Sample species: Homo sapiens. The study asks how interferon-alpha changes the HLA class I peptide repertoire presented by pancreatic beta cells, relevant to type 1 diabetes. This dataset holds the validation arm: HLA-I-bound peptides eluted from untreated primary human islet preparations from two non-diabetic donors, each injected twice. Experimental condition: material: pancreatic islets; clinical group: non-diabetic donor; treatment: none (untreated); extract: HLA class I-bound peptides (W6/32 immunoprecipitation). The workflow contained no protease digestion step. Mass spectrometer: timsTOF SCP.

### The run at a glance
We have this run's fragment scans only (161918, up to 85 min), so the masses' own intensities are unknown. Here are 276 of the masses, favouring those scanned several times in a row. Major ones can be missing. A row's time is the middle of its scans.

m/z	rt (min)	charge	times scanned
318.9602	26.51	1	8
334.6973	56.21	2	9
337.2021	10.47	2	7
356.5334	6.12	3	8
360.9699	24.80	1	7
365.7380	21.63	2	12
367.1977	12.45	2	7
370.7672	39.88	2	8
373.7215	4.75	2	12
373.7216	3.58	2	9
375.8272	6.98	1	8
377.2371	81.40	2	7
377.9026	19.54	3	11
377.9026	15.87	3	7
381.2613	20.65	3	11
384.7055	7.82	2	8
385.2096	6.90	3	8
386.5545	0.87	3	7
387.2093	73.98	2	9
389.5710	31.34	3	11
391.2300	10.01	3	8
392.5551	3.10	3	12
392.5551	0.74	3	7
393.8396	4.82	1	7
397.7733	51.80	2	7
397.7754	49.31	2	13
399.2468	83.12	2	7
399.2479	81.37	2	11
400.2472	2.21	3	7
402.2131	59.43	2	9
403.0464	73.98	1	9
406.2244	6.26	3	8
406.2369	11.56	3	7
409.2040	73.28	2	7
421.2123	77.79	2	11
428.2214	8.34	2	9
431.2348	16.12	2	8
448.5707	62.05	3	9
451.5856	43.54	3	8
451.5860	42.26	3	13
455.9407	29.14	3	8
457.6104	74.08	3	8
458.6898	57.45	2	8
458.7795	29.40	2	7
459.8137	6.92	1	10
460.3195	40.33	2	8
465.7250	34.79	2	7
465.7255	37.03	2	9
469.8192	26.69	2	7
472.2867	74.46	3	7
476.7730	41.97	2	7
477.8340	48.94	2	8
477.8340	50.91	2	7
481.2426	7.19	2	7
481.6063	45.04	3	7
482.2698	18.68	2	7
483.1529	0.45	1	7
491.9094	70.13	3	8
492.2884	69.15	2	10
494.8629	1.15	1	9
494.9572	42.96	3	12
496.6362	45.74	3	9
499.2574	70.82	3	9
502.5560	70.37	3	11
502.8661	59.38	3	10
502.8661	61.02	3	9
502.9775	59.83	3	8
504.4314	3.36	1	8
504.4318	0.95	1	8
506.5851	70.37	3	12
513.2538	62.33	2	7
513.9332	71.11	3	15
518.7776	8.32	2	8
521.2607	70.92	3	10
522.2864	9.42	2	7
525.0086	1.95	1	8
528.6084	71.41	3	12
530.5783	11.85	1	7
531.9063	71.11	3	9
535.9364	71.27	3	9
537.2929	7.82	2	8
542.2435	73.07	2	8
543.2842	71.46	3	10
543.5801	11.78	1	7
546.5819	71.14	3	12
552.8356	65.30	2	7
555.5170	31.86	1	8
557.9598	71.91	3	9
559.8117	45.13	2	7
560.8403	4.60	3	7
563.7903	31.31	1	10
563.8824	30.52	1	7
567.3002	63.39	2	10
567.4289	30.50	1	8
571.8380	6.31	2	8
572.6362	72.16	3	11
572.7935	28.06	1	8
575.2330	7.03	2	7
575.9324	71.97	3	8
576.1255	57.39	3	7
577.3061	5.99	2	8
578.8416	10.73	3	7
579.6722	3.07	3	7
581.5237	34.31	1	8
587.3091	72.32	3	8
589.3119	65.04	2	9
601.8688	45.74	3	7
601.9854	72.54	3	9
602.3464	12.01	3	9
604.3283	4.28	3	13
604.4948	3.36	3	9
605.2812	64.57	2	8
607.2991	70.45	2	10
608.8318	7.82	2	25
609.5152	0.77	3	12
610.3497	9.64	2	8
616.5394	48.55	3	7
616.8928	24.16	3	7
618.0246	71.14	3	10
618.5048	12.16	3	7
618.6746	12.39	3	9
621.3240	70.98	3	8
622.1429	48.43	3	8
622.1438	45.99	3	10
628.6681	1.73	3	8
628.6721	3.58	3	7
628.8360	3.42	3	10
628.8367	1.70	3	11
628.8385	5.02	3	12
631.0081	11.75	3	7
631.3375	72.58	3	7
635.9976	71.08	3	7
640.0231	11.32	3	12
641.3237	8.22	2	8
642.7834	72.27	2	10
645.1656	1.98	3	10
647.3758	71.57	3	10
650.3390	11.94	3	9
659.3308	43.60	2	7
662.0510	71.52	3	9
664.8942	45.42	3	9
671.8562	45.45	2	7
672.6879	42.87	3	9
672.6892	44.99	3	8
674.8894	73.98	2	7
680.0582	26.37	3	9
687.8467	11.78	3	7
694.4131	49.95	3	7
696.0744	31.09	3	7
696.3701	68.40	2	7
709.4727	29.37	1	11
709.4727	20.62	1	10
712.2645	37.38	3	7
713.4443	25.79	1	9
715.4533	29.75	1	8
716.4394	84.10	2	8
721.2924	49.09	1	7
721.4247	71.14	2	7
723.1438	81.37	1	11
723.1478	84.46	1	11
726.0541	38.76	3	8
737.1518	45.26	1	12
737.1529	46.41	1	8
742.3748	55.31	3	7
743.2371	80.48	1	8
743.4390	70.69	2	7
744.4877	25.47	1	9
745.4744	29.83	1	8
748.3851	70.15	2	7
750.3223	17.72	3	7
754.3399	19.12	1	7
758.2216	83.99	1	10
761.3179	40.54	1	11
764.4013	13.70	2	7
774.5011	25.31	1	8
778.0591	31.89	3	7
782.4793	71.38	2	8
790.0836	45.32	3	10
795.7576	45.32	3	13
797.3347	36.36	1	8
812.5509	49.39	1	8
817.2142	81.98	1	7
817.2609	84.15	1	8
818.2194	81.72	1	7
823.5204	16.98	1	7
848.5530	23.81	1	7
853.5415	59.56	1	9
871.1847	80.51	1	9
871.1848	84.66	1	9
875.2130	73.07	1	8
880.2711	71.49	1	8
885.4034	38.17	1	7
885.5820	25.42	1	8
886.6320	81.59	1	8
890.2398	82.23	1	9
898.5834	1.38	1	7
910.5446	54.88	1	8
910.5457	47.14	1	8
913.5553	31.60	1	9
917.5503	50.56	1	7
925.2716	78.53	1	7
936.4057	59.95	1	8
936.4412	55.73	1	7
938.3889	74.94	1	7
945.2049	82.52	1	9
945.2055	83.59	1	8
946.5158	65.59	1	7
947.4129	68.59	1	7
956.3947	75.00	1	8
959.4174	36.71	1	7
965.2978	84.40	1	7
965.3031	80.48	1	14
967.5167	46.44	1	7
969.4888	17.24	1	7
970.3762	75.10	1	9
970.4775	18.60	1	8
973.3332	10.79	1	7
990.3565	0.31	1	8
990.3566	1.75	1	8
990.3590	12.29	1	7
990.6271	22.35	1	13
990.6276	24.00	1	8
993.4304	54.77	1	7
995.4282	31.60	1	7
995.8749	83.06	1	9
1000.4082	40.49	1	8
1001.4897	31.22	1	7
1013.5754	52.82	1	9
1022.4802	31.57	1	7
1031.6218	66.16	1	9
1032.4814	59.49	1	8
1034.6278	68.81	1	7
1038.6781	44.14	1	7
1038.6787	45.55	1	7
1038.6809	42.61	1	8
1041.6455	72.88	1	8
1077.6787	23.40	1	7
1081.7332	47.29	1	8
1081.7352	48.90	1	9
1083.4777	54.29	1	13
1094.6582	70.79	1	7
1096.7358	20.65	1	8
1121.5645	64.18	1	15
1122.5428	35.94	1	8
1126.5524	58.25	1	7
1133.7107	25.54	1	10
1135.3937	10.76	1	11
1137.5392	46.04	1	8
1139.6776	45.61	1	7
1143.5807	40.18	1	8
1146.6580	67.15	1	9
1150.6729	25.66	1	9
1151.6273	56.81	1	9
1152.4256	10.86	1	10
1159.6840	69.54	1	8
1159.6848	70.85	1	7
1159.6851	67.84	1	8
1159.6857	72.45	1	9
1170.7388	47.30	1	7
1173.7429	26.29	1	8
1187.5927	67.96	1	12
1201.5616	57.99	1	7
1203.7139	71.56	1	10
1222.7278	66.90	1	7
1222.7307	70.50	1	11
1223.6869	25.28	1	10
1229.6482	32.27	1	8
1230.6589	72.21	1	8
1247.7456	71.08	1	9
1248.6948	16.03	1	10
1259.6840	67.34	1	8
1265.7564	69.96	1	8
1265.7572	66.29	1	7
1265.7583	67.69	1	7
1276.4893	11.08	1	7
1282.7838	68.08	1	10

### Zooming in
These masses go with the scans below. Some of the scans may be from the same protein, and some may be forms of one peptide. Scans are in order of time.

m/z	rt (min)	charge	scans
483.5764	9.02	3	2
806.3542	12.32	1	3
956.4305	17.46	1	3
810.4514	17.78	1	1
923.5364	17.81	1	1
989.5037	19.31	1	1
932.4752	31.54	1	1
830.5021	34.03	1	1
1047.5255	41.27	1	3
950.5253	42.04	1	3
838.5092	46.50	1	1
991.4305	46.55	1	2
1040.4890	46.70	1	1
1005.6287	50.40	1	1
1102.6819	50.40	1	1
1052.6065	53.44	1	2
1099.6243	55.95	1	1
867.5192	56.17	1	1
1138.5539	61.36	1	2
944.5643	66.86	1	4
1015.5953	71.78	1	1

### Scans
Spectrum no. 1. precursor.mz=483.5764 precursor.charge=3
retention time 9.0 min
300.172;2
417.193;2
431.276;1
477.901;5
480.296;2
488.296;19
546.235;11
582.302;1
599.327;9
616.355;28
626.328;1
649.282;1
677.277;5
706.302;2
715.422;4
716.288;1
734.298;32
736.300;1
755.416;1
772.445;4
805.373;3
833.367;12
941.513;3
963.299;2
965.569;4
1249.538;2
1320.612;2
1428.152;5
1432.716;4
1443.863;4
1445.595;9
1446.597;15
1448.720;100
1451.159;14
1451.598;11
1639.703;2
Peak annotations: prec at 1448.720, b6 at 734.298, y6 at 616.355, y5 at 488.296, b7 at 833.367, b4 at 546.235, y6-NH3 at 599.327, b5 at 677.277, prec-NH3 3+ at 477.901, y8 at 772.445, y7 at 715.422, a7 at 805.373, b3 at 417.193, a6 at 706.302, y4 at 431.276, y8-NH3 at 755.416, a5 at 649.282, b6-H2O at 716.288
Putative IDs:
1. RMEEMGVQGGRAK	probable, 90%

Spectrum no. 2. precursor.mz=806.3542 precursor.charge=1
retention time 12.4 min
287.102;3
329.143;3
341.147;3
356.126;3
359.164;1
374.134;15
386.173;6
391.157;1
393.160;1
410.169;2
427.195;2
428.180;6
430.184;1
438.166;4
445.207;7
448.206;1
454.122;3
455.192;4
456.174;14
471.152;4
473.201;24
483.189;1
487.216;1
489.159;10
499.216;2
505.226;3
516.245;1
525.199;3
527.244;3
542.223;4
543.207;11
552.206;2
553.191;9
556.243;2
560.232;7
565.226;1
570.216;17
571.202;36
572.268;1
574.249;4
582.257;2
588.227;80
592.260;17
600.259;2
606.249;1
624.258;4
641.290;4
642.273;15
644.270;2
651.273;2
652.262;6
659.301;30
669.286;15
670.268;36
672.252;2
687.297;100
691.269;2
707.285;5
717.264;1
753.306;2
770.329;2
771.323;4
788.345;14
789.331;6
Peak annotations: b7 at 687.297, b6 at 588.227, b6-NH3 at 571.202, b7-NH3 at 670.268, a7 at 659.301, b5 at 473.201, b6-H2O at 570.216, y6 at 592.260, b7-H2O at 669.286, internal DSGN at 374.134, prec-H2O at 788.345, b5-NH3 at 456.174, a5 at 445.207, a6 at 560.232, prec-NH3 at 789.331, internal GNDV at 386.173, y7 at 707.285, b5-H2O at 455.192, y6-H2O at 574.249, internal GND at 287.102, internal NDV at 329.143, b4-H2O at 341.147, y5 at 505.226, y5-H2O at 487.216, y4 at 448.206
Putative IDs:
1. VDSGNDVT	secure, 98%

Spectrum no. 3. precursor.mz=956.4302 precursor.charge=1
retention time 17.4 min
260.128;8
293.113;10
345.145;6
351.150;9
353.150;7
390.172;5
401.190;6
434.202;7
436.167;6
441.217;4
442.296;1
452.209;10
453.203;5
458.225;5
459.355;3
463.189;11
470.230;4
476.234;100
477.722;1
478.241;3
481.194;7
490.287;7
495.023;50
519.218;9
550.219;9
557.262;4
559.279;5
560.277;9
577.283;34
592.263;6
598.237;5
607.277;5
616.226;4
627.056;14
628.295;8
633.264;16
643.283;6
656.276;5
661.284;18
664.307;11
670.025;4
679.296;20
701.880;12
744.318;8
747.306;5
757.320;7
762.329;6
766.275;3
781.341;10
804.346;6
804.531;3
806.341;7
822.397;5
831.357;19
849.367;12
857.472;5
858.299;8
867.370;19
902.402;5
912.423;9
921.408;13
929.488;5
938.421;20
Peak annotations: y5 at 476.234, y6 at 577.283, b6 at 679.296, prec-H2O at 938.421, b8 at 867.370, b6-H2O at 661.284, b8-H2O at 849.367, y7 at 664.307, b4-H2O at 463.189, b2 at 293.113, y3-H2O at 260.128, b4 at 481.194, b7-H2O at 762.329, y5-H2O at 458.225, a4 at 453.203, y6-H2O at 559.279
Putative IDs:
1. YESTPTTSA	secure, 99%

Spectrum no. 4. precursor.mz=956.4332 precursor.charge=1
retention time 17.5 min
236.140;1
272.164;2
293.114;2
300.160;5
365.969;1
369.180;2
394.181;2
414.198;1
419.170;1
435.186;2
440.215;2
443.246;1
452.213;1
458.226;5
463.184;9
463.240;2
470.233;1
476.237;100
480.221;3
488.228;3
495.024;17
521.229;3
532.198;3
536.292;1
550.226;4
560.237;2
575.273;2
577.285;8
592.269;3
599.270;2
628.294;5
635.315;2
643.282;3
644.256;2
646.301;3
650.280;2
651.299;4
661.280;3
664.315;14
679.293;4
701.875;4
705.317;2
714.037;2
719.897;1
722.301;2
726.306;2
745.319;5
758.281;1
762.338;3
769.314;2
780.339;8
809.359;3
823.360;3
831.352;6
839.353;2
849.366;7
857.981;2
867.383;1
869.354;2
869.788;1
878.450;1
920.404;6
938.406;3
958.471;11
The same precursor as scan 3 and at about the same time. Recurring here: scan 3's b2, b6, b8, y5, y6 and y7.
Peak annotations: y5 at 476.237, y7 at 664.315, b4-H2O at 463.184, y6 at 577.285, b7 at 780.339, b8-H2O at 849.366, internal TPT at 300.160, y5-H2O at 458.226, b6 at 679.293, a6 at 651.299, y7-H2O at 646.301, prec-H2O at 938.406, b6-H2O at 661.280, b7-H2O at 762.338, b2 at 293.114, b5-H2O at 560.237, b8 at 867.383
Putative IDs:
1. YESTPTTSA	secure, 99%

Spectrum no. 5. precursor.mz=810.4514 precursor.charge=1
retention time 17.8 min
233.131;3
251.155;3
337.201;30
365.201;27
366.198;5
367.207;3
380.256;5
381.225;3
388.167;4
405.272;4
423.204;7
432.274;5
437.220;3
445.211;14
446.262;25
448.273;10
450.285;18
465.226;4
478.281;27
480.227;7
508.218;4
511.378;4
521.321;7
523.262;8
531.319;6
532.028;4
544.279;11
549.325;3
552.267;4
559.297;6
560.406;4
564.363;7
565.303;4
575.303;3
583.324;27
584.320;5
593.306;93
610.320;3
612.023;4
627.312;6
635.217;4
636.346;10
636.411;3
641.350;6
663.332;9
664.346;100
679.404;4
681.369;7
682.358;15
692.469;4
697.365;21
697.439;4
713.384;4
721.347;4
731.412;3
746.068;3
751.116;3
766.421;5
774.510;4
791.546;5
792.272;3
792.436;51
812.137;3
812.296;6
Peak annotations: b7 at 664.346, b6 at 593.306, prec-H2O at 792.436, a4 at 337.201, y5 at 583.324, b4 at 365.201, b5 at 478.281, y4 at 446.262, y7 at 697.365, a5 at 450.285, a7 at 636.346, internal GHLD at 423.204, b4 13C at 366.198, y5 13C at 584.320, y5-H2O at 565.303, internal HL at 251.155, internal HLDA at 437.220, b6-H2O at 575.303
Putative IDs:
1. LGGHLDAK	secure, 99%

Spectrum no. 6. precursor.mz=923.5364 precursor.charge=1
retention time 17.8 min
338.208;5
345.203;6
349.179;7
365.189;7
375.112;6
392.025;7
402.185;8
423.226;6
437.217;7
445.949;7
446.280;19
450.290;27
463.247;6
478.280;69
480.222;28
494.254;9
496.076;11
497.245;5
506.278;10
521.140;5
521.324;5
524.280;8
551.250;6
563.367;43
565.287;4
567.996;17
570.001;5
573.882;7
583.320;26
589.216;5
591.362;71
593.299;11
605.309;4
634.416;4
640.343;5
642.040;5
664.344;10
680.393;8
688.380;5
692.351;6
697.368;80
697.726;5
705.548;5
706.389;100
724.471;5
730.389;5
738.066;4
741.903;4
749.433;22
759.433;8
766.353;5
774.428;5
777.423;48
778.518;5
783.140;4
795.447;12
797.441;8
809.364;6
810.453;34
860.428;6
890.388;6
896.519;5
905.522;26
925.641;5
Compared with scan 5, the neutral mass is about 113.08 Da heavier. The peaks in common include that scan's y5 and y7. Shifted by that mass: that scan's b4 to 478.280 (b5 here), b5 to 591.362 (b6 here), b6 to 706.389 (b7 here), b7 to 777.423 (b8 here).
Peak annotations: b7 at 706.389, y7 at 697.368, b6 at 591.362, b5 at 478.280, b8 at 777.423, a6 at 563.367, y8 at 810.453, a5 at 450.290, y5 at 583.320, prec-H2O at 905.522, a8 at 749.433, internal LGGH at 365.189, internal HLDA at 437.217, y6 at 640.343, b7-H2O at 688.380
Putative IDs:
1. ILGGHLDAK	secure, 99%

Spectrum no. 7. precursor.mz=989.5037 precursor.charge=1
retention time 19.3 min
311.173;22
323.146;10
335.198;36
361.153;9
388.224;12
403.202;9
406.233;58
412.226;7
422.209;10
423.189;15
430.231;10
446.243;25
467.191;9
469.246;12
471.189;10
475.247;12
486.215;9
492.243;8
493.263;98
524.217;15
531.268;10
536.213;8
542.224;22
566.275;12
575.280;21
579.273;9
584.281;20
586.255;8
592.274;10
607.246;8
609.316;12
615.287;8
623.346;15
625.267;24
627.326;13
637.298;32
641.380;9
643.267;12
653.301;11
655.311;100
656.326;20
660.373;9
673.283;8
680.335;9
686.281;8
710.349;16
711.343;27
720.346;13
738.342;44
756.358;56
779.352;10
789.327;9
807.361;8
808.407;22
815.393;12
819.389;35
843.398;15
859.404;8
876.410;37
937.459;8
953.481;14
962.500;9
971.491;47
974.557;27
Peak annotations: b6 at 655.311, y5 at 493.263, y4 at 406.233, b7 at 756.358, prec-H2O at 971.491, b7-H2O at 738.342, y8 at 876.410, y3 at 335.198, y7 at 819.389, b6-H2O at 637.298, b5 at 584.281, y6 at 656.326, internal YSAT at 423.189, b8 at 843.398, y5-H2O at 475.247, a8 at 815.393, y4-H2O at 388.224, internal GYYS at 471.189
Putative IDs:
1. IGYYSATSK	secure, 99%

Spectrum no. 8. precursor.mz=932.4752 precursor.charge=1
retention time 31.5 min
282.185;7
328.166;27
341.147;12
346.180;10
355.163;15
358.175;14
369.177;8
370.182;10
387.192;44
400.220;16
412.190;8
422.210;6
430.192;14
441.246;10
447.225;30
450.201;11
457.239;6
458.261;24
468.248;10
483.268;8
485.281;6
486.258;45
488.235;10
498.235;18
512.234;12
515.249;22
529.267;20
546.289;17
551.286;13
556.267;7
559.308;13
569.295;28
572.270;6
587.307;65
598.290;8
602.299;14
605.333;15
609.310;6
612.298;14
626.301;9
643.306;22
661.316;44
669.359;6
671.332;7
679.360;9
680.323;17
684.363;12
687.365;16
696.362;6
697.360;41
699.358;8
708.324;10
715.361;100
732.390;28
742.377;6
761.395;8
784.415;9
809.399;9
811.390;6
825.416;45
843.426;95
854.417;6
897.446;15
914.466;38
Peak annotations: b7 at 715.361, b8 at 843.426, b6 at 587.307, b5 at 486.258, b8-H2O at 825.416, b4 at 387.192, y6 at 661.316, b7-H2O at 697.360, prec-H2O at 914.466, y4 at 447.225, b6-H2O at 569.295, y3-H2O at 328.166, a5 at 458.261, y6-H2O at 643.306, y5-NH3 at 529.267, y5 at 546.289, a7 at 687.365, internal TQQ at 358.175, y4-NH3 at 430.192, a6 at 559.308, b5-H2O at 468.248, y3 at 346.180, b4-H2O at 369.177, internal VTQQ at 457.239
Putative IDs:
1. SLADVTQQA	secure, 99%

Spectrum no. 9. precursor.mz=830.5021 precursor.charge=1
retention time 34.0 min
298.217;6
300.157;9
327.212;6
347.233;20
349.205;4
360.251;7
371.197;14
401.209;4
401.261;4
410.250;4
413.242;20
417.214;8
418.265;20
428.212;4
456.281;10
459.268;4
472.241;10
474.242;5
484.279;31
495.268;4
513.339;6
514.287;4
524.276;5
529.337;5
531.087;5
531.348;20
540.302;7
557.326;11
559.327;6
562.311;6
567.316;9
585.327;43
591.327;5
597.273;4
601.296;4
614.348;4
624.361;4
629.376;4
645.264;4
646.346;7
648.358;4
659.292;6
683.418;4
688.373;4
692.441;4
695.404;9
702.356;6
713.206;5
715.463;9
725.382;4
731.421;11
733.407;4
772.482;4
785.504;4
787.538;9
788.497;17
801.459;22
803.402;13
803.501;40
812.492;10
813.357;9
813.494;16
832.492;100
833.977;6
Peak annotations: b6 at 585.327, b5 at 484.279, y5 at 531.348, b4 at 413.242, y3 at 347.233, y4 at 418.265, prec-NH3 at 813.494, a6 at 557.326, prec-H2O at 812.492, a5 at 456.281, y7 at 715.463, b6-H2O at 567.316, b7-H2O at 695.404, b3 at 300.157, internal AIL at 298.217, y5-H2O at 513.339
Putative IDs:
1. DAILATKV	secure, 99%

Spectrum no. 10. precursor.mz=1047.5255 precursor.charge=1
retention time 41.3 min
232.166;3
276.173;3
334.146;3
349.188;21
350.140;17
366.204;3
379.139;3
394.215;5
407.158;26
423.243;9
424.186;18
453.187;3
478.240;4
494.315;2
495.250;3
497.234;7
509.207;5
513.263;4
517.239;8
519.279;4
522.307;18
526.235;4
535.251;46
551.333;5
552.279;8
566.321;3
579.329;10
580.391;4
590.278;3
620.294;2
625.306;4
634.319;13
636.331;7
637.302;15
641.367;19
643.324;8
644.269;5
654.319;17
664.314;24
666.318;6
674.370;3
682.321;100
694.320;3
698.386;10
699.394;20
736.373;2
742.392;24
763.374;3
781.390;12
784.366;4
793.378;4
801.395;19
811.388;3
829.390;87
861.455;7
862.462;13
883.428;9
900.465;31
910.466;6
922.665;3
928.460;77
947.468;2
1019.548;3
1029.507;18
Peak annotations: b6 at 682.321, b7 at 829.390, b8 at 928.460, b5 at 535.251, a8 at 900.465, b4 at 407.158, b6-H2O at 664.314, internal YGK at 349.188, a7 at 801.395, y5 at 641.367, internal KFFV at 522.307, prec-H2O at 1029.507, a6 at 654.319, b3 at 350.140, y6 at 698.386, internal KFF at 423.243, b5-H2O at 517.239, y7 at 861.455, internal FFV at 394.215, b7-H2O at 811.388, internal KF at 276.173, y3 at 366.204
Putative IDs:
1. GEYGKFFVT	secure, 98%

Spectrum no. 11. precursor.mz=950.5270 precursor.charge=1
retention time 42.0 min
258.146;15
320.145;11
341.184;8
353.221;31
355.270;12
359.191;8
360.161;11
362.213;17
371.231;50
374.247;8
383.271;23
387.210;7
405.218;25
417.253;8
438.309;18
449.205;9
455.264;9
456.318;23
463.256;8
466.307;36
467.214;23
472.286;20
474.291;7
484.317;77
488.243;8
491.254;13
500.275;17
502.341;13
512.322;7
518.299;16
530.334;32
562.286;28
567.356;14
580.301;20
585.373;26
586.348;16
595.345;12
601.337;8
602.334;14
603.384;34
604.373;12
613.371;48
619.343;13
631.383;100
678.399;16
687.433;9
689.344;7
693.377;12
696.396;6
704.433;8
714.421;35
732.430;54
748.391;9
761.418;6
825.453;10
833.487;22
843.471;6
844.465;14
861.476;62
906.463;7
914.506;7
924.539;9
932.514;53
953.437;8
Peak annotations: b5 at 631.383, b4 at 484.317, b7 at 861.476, b6 at 732.430, prec-H2O at 932.514, b3 at 371.231, b5-H2O at 613.371, b4-H2O at 466.307, b6-H2O at 714.421, a5 at 603.384, y5-H2O at 562.286, y4 at 467.214, a4 at 456.318, a7 at 833.487, y5 at 580.301, internal LFT at 362.213, b2 at 258.146, internal LFTE at 491.254, internal KILF at 502.341, y6 at 693.377, internal KIL at 355.270, y3 at 320.145, y4-H2O at 449.205, internal ILF at 374.247, a6 at 704.433, b7-H2O at 843.471
Putative IDs:
1. EKILFTEA	secure, 99%

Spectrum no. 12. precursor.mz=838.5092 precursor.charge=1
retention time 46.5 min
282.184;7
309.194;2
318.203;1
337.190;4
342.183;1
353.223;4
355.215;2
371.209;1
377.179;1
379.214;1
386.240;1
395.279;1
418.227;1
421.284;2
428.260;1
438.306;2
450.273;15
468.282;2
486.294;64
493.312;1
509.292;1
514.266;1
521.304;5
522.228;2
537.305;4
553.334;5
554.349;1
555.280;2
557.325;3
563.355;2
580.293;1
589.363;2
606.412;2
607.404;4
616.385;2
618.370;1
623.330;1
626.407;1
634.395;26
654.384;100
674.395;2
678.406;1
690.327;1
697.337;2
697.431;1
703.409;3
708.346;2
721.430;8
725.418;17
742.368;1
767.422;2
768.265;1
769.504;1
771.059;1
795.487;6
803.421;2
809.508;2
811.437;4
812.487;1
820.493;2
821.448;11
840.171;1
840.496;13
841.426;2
Peak annotations: y7 at 654.384, y5 at 486.294, b7 at 634.395, y8 at 725.418, b5 at 450.273, b8 at 721.430, b3 at 282.184, b6 at 521.304, internal PAPALS at 537.305, internal APAP at 337.190, b4 at 353.223, b8-H2O at 703.409, y6 at 557.325, b7-H2O at 616.385, prec-H2O at 820.493, y5-H2O at 468.282, y3 at 318.203, a6 at 493.312
Putative IDs:
1. IAPAPALSV	probable, 95%

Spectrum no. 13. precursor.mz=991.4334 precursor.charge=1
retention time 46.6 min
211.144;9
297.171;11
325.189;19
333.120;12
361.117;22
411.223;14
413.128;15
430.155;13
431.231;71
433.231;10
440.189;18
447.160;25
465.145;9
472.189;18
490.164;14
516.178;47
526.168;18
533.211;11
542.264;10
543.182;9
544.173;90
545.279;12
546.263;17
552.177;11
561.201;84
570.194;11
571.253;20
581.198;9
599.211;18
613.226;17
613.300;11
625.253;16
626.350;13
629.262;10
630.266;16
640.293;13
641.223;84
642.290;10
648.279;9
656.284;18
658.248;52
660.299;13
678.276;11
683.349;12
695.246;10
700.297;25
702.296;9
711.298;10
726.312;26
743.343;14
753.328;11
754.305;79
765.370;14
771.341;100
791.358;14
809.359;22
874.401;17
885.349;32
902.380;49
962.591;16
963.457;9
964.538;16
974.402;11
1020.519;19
Peak annotations: b7 at 771.341, b5-NH3 at 544.173, b6-NH3 at 641.223, b5 at 561.201, b7-NH3 at 754.305, y4 at 431.231, b6 at 658.248, b8 at 902.380, b8-NH3 at 885.349, b4 at 447.160, internal MDN at 361.117, internal NPL at 325.189, a6 at 630.266, a7 at 743.343, internal EMDN at 490.164, y7 at 791.358, y6 at 660.299, y5 at 545.279, a5 at 533.211, b7-H2O at 753.328, prec-NH3 at 974.402, y6-H2O at 642.290, b5-H2O at 543.182, internal PL at 211.144
Putative IDs:
1. AEMDNPLMA	secure, 99%

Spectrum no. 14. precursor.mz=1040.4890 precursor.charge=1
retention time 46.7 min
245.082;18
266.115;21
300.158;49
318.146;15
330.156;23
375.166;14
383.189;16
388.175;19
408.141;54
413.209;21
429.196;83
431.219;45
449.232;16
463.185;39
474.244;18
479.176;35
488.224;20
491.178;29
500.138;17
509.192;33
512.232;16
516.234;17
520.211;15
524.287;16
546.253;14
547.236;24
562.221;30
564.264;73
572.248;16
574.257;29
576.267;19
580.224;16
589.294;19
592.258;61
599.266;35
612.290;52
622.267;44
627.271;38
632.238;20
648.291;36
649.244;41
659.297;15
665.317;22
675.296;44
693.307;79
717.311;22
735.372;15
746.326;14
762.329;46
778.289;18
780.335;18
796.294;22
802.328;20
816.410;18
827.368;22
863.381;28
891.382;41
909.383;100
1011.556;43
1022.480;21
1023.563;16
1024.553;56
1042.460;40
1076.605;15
Peak annotations: b8 at 909.383, b4 at 429.196, b6 at 693.307, a5 at 564.264, b5 at 592.258, internal DEY at 408.141, y5 at 612.290, b3 at 300.158, b7-H2O at 762.329, y4-H2O at 431.219, b6-H2O at 675.296, b8-H2O at 891.382, internal DEYT at 509.192, b5-H2O at 574.257, a6 at 665.317, prec-H2O at 1022.480, b7 at 780.335, y4 at 449.232
Putative IDs:
1. ALDEYTSEL	secure, 99%

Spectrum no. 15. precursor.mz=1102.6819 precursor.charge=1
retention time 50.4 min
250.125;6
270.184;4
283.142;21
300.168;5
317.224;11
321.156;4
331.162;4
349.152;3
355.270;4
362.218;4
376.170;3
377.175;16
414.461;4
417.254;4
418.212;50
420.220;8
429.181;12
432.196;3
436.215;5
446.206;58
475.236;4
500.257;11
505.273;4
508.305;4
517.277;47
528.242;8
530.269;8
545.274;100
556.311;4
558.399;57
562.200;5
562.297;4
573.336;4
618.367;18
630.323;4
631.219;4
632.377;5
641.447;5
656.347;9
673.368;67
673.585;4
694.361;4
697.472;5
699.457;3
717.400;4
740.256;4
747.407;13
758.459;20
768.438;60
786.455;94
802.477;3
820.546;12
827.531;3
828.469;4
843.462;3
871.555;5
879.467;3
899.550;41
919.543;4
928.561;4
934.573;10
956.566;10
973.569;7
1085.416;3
Peak annotations: b5 at 545.274, b7 at 786.455, b6 at 673.368, b7-H2O at 768.438, b4 at 446.206, y5 at 558.399, a4 at 418.212, a5 at 517.277, b8 at 899.550, b3 at 283.142, a7 at 758.459, y7 at 820.546, y3 at 317.224, b9 at 956.566, y8 at 934.573, b6-NH3 at 656.347, b5-NH3 at 528.242, a8 at 871.555, a9 at 928.561, internal NYVK at 505.273, internal KIL at 355.270, internal ANY at 349.152
Putative IDs:
1. PANYVKILGK	secure, 99%

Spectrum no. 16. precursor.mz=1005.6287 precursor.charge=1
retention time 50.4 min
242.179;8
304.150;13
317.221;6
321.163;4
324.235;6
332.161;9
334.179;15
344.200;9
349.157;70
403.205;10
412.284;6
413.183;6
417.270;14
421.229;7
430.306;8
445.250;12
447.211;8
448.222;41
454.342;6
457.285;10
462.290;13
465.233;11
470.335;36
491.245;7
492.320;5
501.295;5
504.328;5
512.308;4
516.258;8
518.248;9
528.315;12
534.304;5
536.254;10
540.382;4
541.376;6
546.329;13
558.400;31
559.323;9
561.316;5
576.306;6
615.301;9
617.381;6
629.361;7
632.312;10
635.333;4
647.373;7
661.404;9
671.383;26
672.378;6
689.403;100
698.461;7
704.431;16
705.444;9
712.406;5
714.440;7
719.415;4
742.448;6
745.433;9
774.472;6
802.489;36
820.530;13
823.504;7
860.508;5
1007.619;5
Compared with scan 15, the neutral mass is about 97.05 Da lighter. Recurring here: scan 15's y3, y5 and y7. Moved by the same mass: scan 15's b4 to 349.157 (b3 here), b5 to 448.222 (b4 here), b7 to 689.403 (b6 here), b8 to 802.489 (b7 here).
Peak annotations: b6 at 689.403, b3 at 349.157, b4 at 448.222, b7 at 802.489, y5 at 558.400, y7 at 820.530, a6 at 661.404, y4 at 430.306, y3 at 317.221, y5-NH3 at 541.376, b6-NH3 at 672.378, internal VKIL at 454.342, internal YVKI at 504.328
Putative IDs:
1. ANYVKILGK	secure, 99%

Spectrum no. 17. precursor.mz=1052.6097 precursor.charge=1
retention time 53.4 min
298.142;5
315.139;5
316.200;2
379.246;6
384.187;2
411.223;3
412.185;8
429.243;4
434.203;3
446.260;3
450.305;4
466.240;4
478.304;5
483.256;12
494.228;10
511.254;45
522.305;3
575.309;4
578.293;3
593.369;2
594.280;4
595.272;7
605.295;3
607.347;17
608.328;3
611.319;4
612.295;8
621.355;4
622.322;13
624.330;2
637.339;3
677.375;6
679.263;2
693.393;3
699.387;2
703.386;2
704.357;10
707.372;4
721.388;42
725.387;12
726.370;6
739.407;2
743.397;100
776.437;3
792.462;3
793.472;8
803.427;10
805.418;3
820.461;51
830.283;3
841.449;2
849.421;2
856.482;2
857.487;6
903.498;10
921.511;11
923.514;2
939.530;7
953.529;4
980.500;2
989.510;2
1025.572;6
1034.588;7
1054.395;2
Peak annotations: y7 at 743.397, b8 at 820.461, internal PAENV at 511.254, b7 at 721.388, b6 at 607.347, internal PLPAEN at 622.322, y7-H2O at 725.387, b9 at 921.511, b8-NH3 at 803.427, b9-H2O at 903.498, b7-NH3 at 704.357, internal PAEN at 412.185, internal PAENVT at 612.295, prec-H2O at 1034.588, y7-NH3 at 726.370, b5 at 478.304, internal PAE at 298.142, y9 at 953.529, a5 at 450.305, y5 at 575.309, a8 at 792.462, y4 at 446.260, a7 at 693.393, internal LPAE at 411.223, y8 at 856.482, b7-H2O at 703.386
Putative IDs:
1. VPLPAENVTI	secure, 99%

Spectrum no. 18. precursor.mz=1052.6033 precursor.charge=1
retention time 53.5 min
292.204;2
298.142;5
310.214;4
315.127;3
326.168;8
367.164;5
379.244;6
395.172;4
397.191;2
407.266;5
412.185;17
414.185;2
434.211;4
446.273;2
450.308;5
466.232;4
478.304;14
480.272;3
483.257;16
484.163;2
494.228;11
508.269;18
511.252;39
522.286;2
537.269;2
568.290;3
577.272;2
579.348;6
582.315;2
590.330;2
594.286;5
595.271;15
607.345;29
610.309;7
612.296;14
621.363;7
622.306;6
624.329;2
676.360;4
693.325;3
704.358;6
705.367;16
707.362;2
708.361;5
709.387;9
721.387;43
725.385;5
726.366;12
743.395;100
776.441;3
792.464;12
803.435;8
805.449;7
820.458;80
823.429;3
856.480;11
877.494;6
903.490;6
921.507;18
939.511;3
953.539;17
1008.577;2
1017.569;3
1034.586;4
Same precursor as scan 17 and at about the same time. The peaks in common include scan 17's b5, b6, b7, b8, b9, y7, y8 and y9.
Peak annotations: y7 at 743.395, b8 at 820.458, b7 at 721.387, internal PAENV at 511.252, b6 at 607.345, b9 at 921.507, internal PAEN at 412.185, y9 at 953.539, internal PAENVT at 612.296, b5 at 478.304, a8 at 792.464, y7-NH3 at 726.366, y8 at 856.480, b8-NH3 at 803.435, b7-NH3 at 704.358, b9-H2O at 903.490, a6 at 579.348, internal PAE at 298.142, y7-H2O at 725.385, a5 at 450.308, b4 at 407.266, b3 at 310.214, prec-H2O at 1034.586, internal AEN at 315.127
Putative IDs:
1. VPLPAENVTI	secure, 99%

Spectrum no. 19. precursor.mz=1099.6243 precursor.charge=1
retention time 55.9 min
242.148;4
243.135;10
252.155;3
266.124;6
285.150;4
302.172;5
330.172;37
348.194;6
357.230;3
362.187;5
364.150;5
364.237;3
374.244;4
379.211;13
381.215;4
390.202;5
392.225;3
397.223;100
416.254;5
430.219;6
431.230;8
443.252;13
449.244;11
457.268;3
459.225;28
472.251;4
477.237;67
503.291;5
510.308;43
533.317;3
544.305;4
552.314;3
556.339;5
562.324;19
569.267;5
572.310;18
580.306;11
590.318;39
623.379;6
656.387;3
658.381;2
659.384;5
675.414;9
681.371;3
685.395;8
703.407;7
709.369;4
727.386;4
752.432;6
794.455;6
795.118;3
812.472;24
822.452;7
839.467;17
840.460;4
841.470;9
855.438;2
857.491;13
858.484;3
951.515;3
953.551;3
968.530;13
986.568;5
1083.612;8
Peak annotations: y3 at 397.223, b4 at 477.237, y4 at 510.308, b5 at 590.318, internal ISE at 330.172, b4-H2O at 459.225, a7 at 812.472, a5 at 562.324, b5-H2O at 572.310, y7 at 839.467, internal ISEI at 443.252, b8 at 968.530, y3-H2O at 379.211, a4 at 449.244, internal EI at 243.135, a6 at 675.414, b6-H2O at 685.395, b7-H2O at 822.452, b6 at 703.407, b3 at 348.194, y5 at 623.379, y6 at 752.432, internal HQ at 266.124, b7 at 840.460, y2-H2O at 242.148, b8-NH3 at 951.515, internal IIH at 364.237
Putative IDs:
1. FISEIIHQL	secure, 99%

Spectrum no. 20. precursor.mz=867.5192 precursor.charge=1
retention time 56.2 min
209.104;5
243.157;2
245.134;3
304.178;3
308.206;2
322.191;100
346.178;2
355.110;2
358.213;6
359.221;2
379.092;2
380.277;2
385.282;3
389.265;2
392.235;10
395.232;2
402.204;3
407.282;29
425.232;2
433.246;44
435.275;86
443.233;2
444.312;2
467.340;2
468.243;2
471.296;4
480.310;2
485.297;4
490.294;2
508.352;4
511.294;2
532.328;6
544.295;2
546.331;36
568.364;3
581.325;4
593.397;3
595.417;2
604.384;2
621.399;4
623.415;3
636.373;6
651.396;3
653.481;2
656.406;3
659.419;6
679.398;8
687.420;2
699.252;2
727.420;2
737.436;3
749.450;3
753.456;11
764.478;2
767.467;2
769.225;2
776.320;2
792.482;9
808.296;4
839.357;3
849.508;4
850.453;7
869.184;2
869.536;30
Peak annotations: b3 at 322.191, b4 at 435.275, y4 at 433.246, y5 at 546.331, a4 at 407.282, b7 at 792.482, b6 at 679.398, y6 at 659.419, internal IPF at 358.213, b5 at 532.328, b2 at 209.104, prec-H2O at 849.508, internal IIPF at 471.296, internal PF at 245.134, a6 at 651.396, a7 at 764.478, internal IPF 13C at 359.221
Putative IDs:
1. AHIIPFLG	secure, 99%

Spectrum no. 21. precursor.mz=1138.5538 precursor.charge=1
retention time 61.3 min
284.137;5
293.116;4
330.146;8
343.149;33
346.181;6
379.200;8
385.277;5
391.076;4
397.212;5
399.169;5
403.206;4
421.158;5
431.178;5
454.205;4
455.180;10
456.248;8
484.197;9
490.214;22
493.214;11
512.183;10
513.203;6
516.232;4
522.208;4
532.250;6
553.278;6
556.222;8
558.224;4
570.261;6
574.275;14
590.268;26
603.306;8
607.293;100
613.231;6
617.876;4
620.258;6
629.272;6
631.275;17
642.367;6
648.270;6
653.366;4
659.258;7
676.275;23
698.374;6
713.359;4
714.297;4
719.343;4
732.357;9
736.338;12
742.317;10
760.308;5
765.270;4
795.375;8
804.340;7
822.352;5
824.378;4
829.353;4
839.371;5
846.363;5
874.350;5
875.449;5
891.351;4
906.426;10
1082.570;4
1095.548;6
Peak annotations: y5 at 607.293, internal PMN at 343.149, y5-NH3 at 590.268, internal PMNF at 490.214, y6 at 736.338, y8 at 906.426, b7-H2O at 742.317, y3 at 379.200, b5 at 532.250, b3 at 346.181, b6 at 629.272, b8 at 874.350, internal IGEP at 397.212, b7 at 760.308, b4 at 403.206
Putative IDs:
1. TMIGEPMNFV	probable, 90%

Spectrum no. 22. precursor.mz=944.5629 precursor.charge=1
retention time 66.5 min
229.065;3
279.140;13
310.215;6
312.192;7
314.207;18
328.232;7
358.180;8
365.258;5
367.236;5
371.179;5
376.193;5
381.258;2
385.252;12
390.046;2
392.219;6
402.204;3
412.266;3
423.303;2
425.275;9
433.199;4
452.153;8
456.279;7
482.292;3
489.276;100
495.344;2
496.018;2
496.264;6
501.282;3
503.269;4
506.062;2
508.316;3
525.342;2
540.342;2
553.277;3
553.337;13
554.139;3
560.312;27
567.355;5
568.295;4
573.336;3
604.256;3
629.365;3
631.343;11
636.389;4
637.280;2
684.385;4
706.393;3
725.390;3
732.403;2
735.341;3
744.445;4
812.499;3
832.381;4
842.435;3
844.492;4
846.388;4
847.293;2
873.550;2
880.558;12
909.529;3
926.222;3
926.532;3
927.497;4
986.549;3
Peak annotations: y4 at 489.276, y5 at 560.312, b3 at 314.207, y2 at 279.140, b6 at 553.337, b4 at 385.252, prec-CH4SO at 880.558, y6 at 631.343, y4-CH4SO at 425.275, internal PIM(ox) at 358.180, b5 at 456.279, y3 at 392.219, b4-H2O at 367.236, y6-CH4SO at 567.355, prec-NH3 at 927.497, y7 at 744.445, prec-H2O at 926.532, a6 at 525.342
Putative IDs:
1. SLLAAPIM(ox)L	probable, 95%

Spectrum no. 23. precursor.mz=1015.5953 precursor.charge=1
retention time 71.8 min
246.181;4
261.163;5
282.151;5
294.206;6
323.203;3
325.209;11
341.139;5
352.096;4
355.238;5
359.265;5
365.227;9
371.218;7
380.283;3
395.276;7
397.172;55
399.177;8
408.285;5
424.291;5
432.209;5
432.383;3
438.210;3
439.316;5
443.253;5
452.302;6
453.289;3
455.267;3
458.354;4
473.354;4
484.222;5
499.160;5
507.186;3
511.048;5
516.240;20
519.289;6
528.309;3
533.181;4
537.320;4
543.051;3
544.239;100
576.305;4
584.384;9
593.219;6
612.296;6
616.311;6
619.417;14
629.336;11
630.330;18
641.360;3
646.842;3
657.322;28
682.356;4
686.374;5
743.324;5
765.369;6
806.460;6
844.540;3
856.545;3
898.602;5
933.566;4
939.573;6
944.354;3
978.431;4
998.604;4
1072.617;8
Peak annotations: b5 at 544.239, b4 at 397.172, b6 at 657.322, a5 at 516.240, y5 at 619.417, a6 at 629.336, y3 at 359.265, internal FL at 261.163, y2 at 246.181
Putative IDs:
1. (pyro)-QLGDFLIKV	secure, 99%

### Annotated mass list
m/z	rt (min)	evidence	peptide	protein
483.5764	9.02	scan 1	RMEEMGVQGGRAK	-
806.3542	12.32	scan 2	VDSGNDVT	HP
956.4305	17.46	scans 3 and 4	YESTPTTSA	UBAP2L
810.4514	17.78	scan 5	LGGHLDAK	HP (or a close relative)
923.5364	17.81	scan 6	ILGGHLDAK	HP (or a close relative)
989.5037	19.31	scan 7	IGYYSATSK	FAM120A
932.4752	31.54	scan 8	SLADVTQQA	PTPRN
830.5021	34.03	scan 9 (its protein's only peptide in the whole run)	DAILATKV	ASMTL (rests on one peptide)
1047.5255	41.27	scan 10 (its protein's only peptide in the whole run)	GEYGKFFVT	ARHGAP17 (rests on one peptide)
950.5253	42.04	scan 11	EKILFTEA	PSMD8
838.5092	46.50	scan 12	IAPAPALSV	KIF13B
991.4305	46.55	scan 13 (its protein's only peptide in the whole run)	AEMDNPLMA	MCF2L (rests on one peptide)
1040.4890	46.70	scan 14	ALDEYTSEL	ISYNA1
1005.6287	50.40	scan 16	ANYVKILGK	PEX13
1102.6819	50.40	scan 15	PANYVKILGK	PEX13
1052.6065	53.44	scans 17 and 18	VPLPAENVTI	UBAP2L
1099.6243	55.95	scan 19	FISEIIHQL	TRIM2
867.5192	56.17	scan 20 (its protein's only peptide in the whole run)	AHIIPFLG	PPT1 (rests on one peptide)
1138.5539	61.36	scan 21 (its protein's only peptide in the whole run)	TMIGEPMNFV	CDC42SE1 (rests on one peptide)
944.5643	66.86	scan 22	SLLAAPIM(ox)L	ISYNA1
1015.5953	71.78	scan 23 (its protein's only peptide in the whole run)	(pyro)-QLGDFLIKV	HARS2 (rests on one peptide)

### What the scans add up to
- Scans 2, 5 and 6: 3 peptides of Haptoglobin (HP, P00738). These scans cover residues 19-26 and 162-170 of its 406 residues. 2 of the peptides could also come from a close relative.
- Scans 3, 4, 17 and 18: 2 peptides of Ubiquitin-associated protein 2-like (UBAP2L, Q14157). These scans cover residues 267-276 and 532-540 of its 1087 residues.
- Scans 14 and 22: 2 peptides of Inositol-3-phosphate synthase 1 (ISYNA1, Q9NPH2). These scans cover residues 395-403 and 420-428 of its 558 residues.
- Scans 15 and 16: 2 peptides of Peroxisomal membrane protein PEX13 (PEX13, Q92968). These scans cover residues 327-336 of its 403 residues.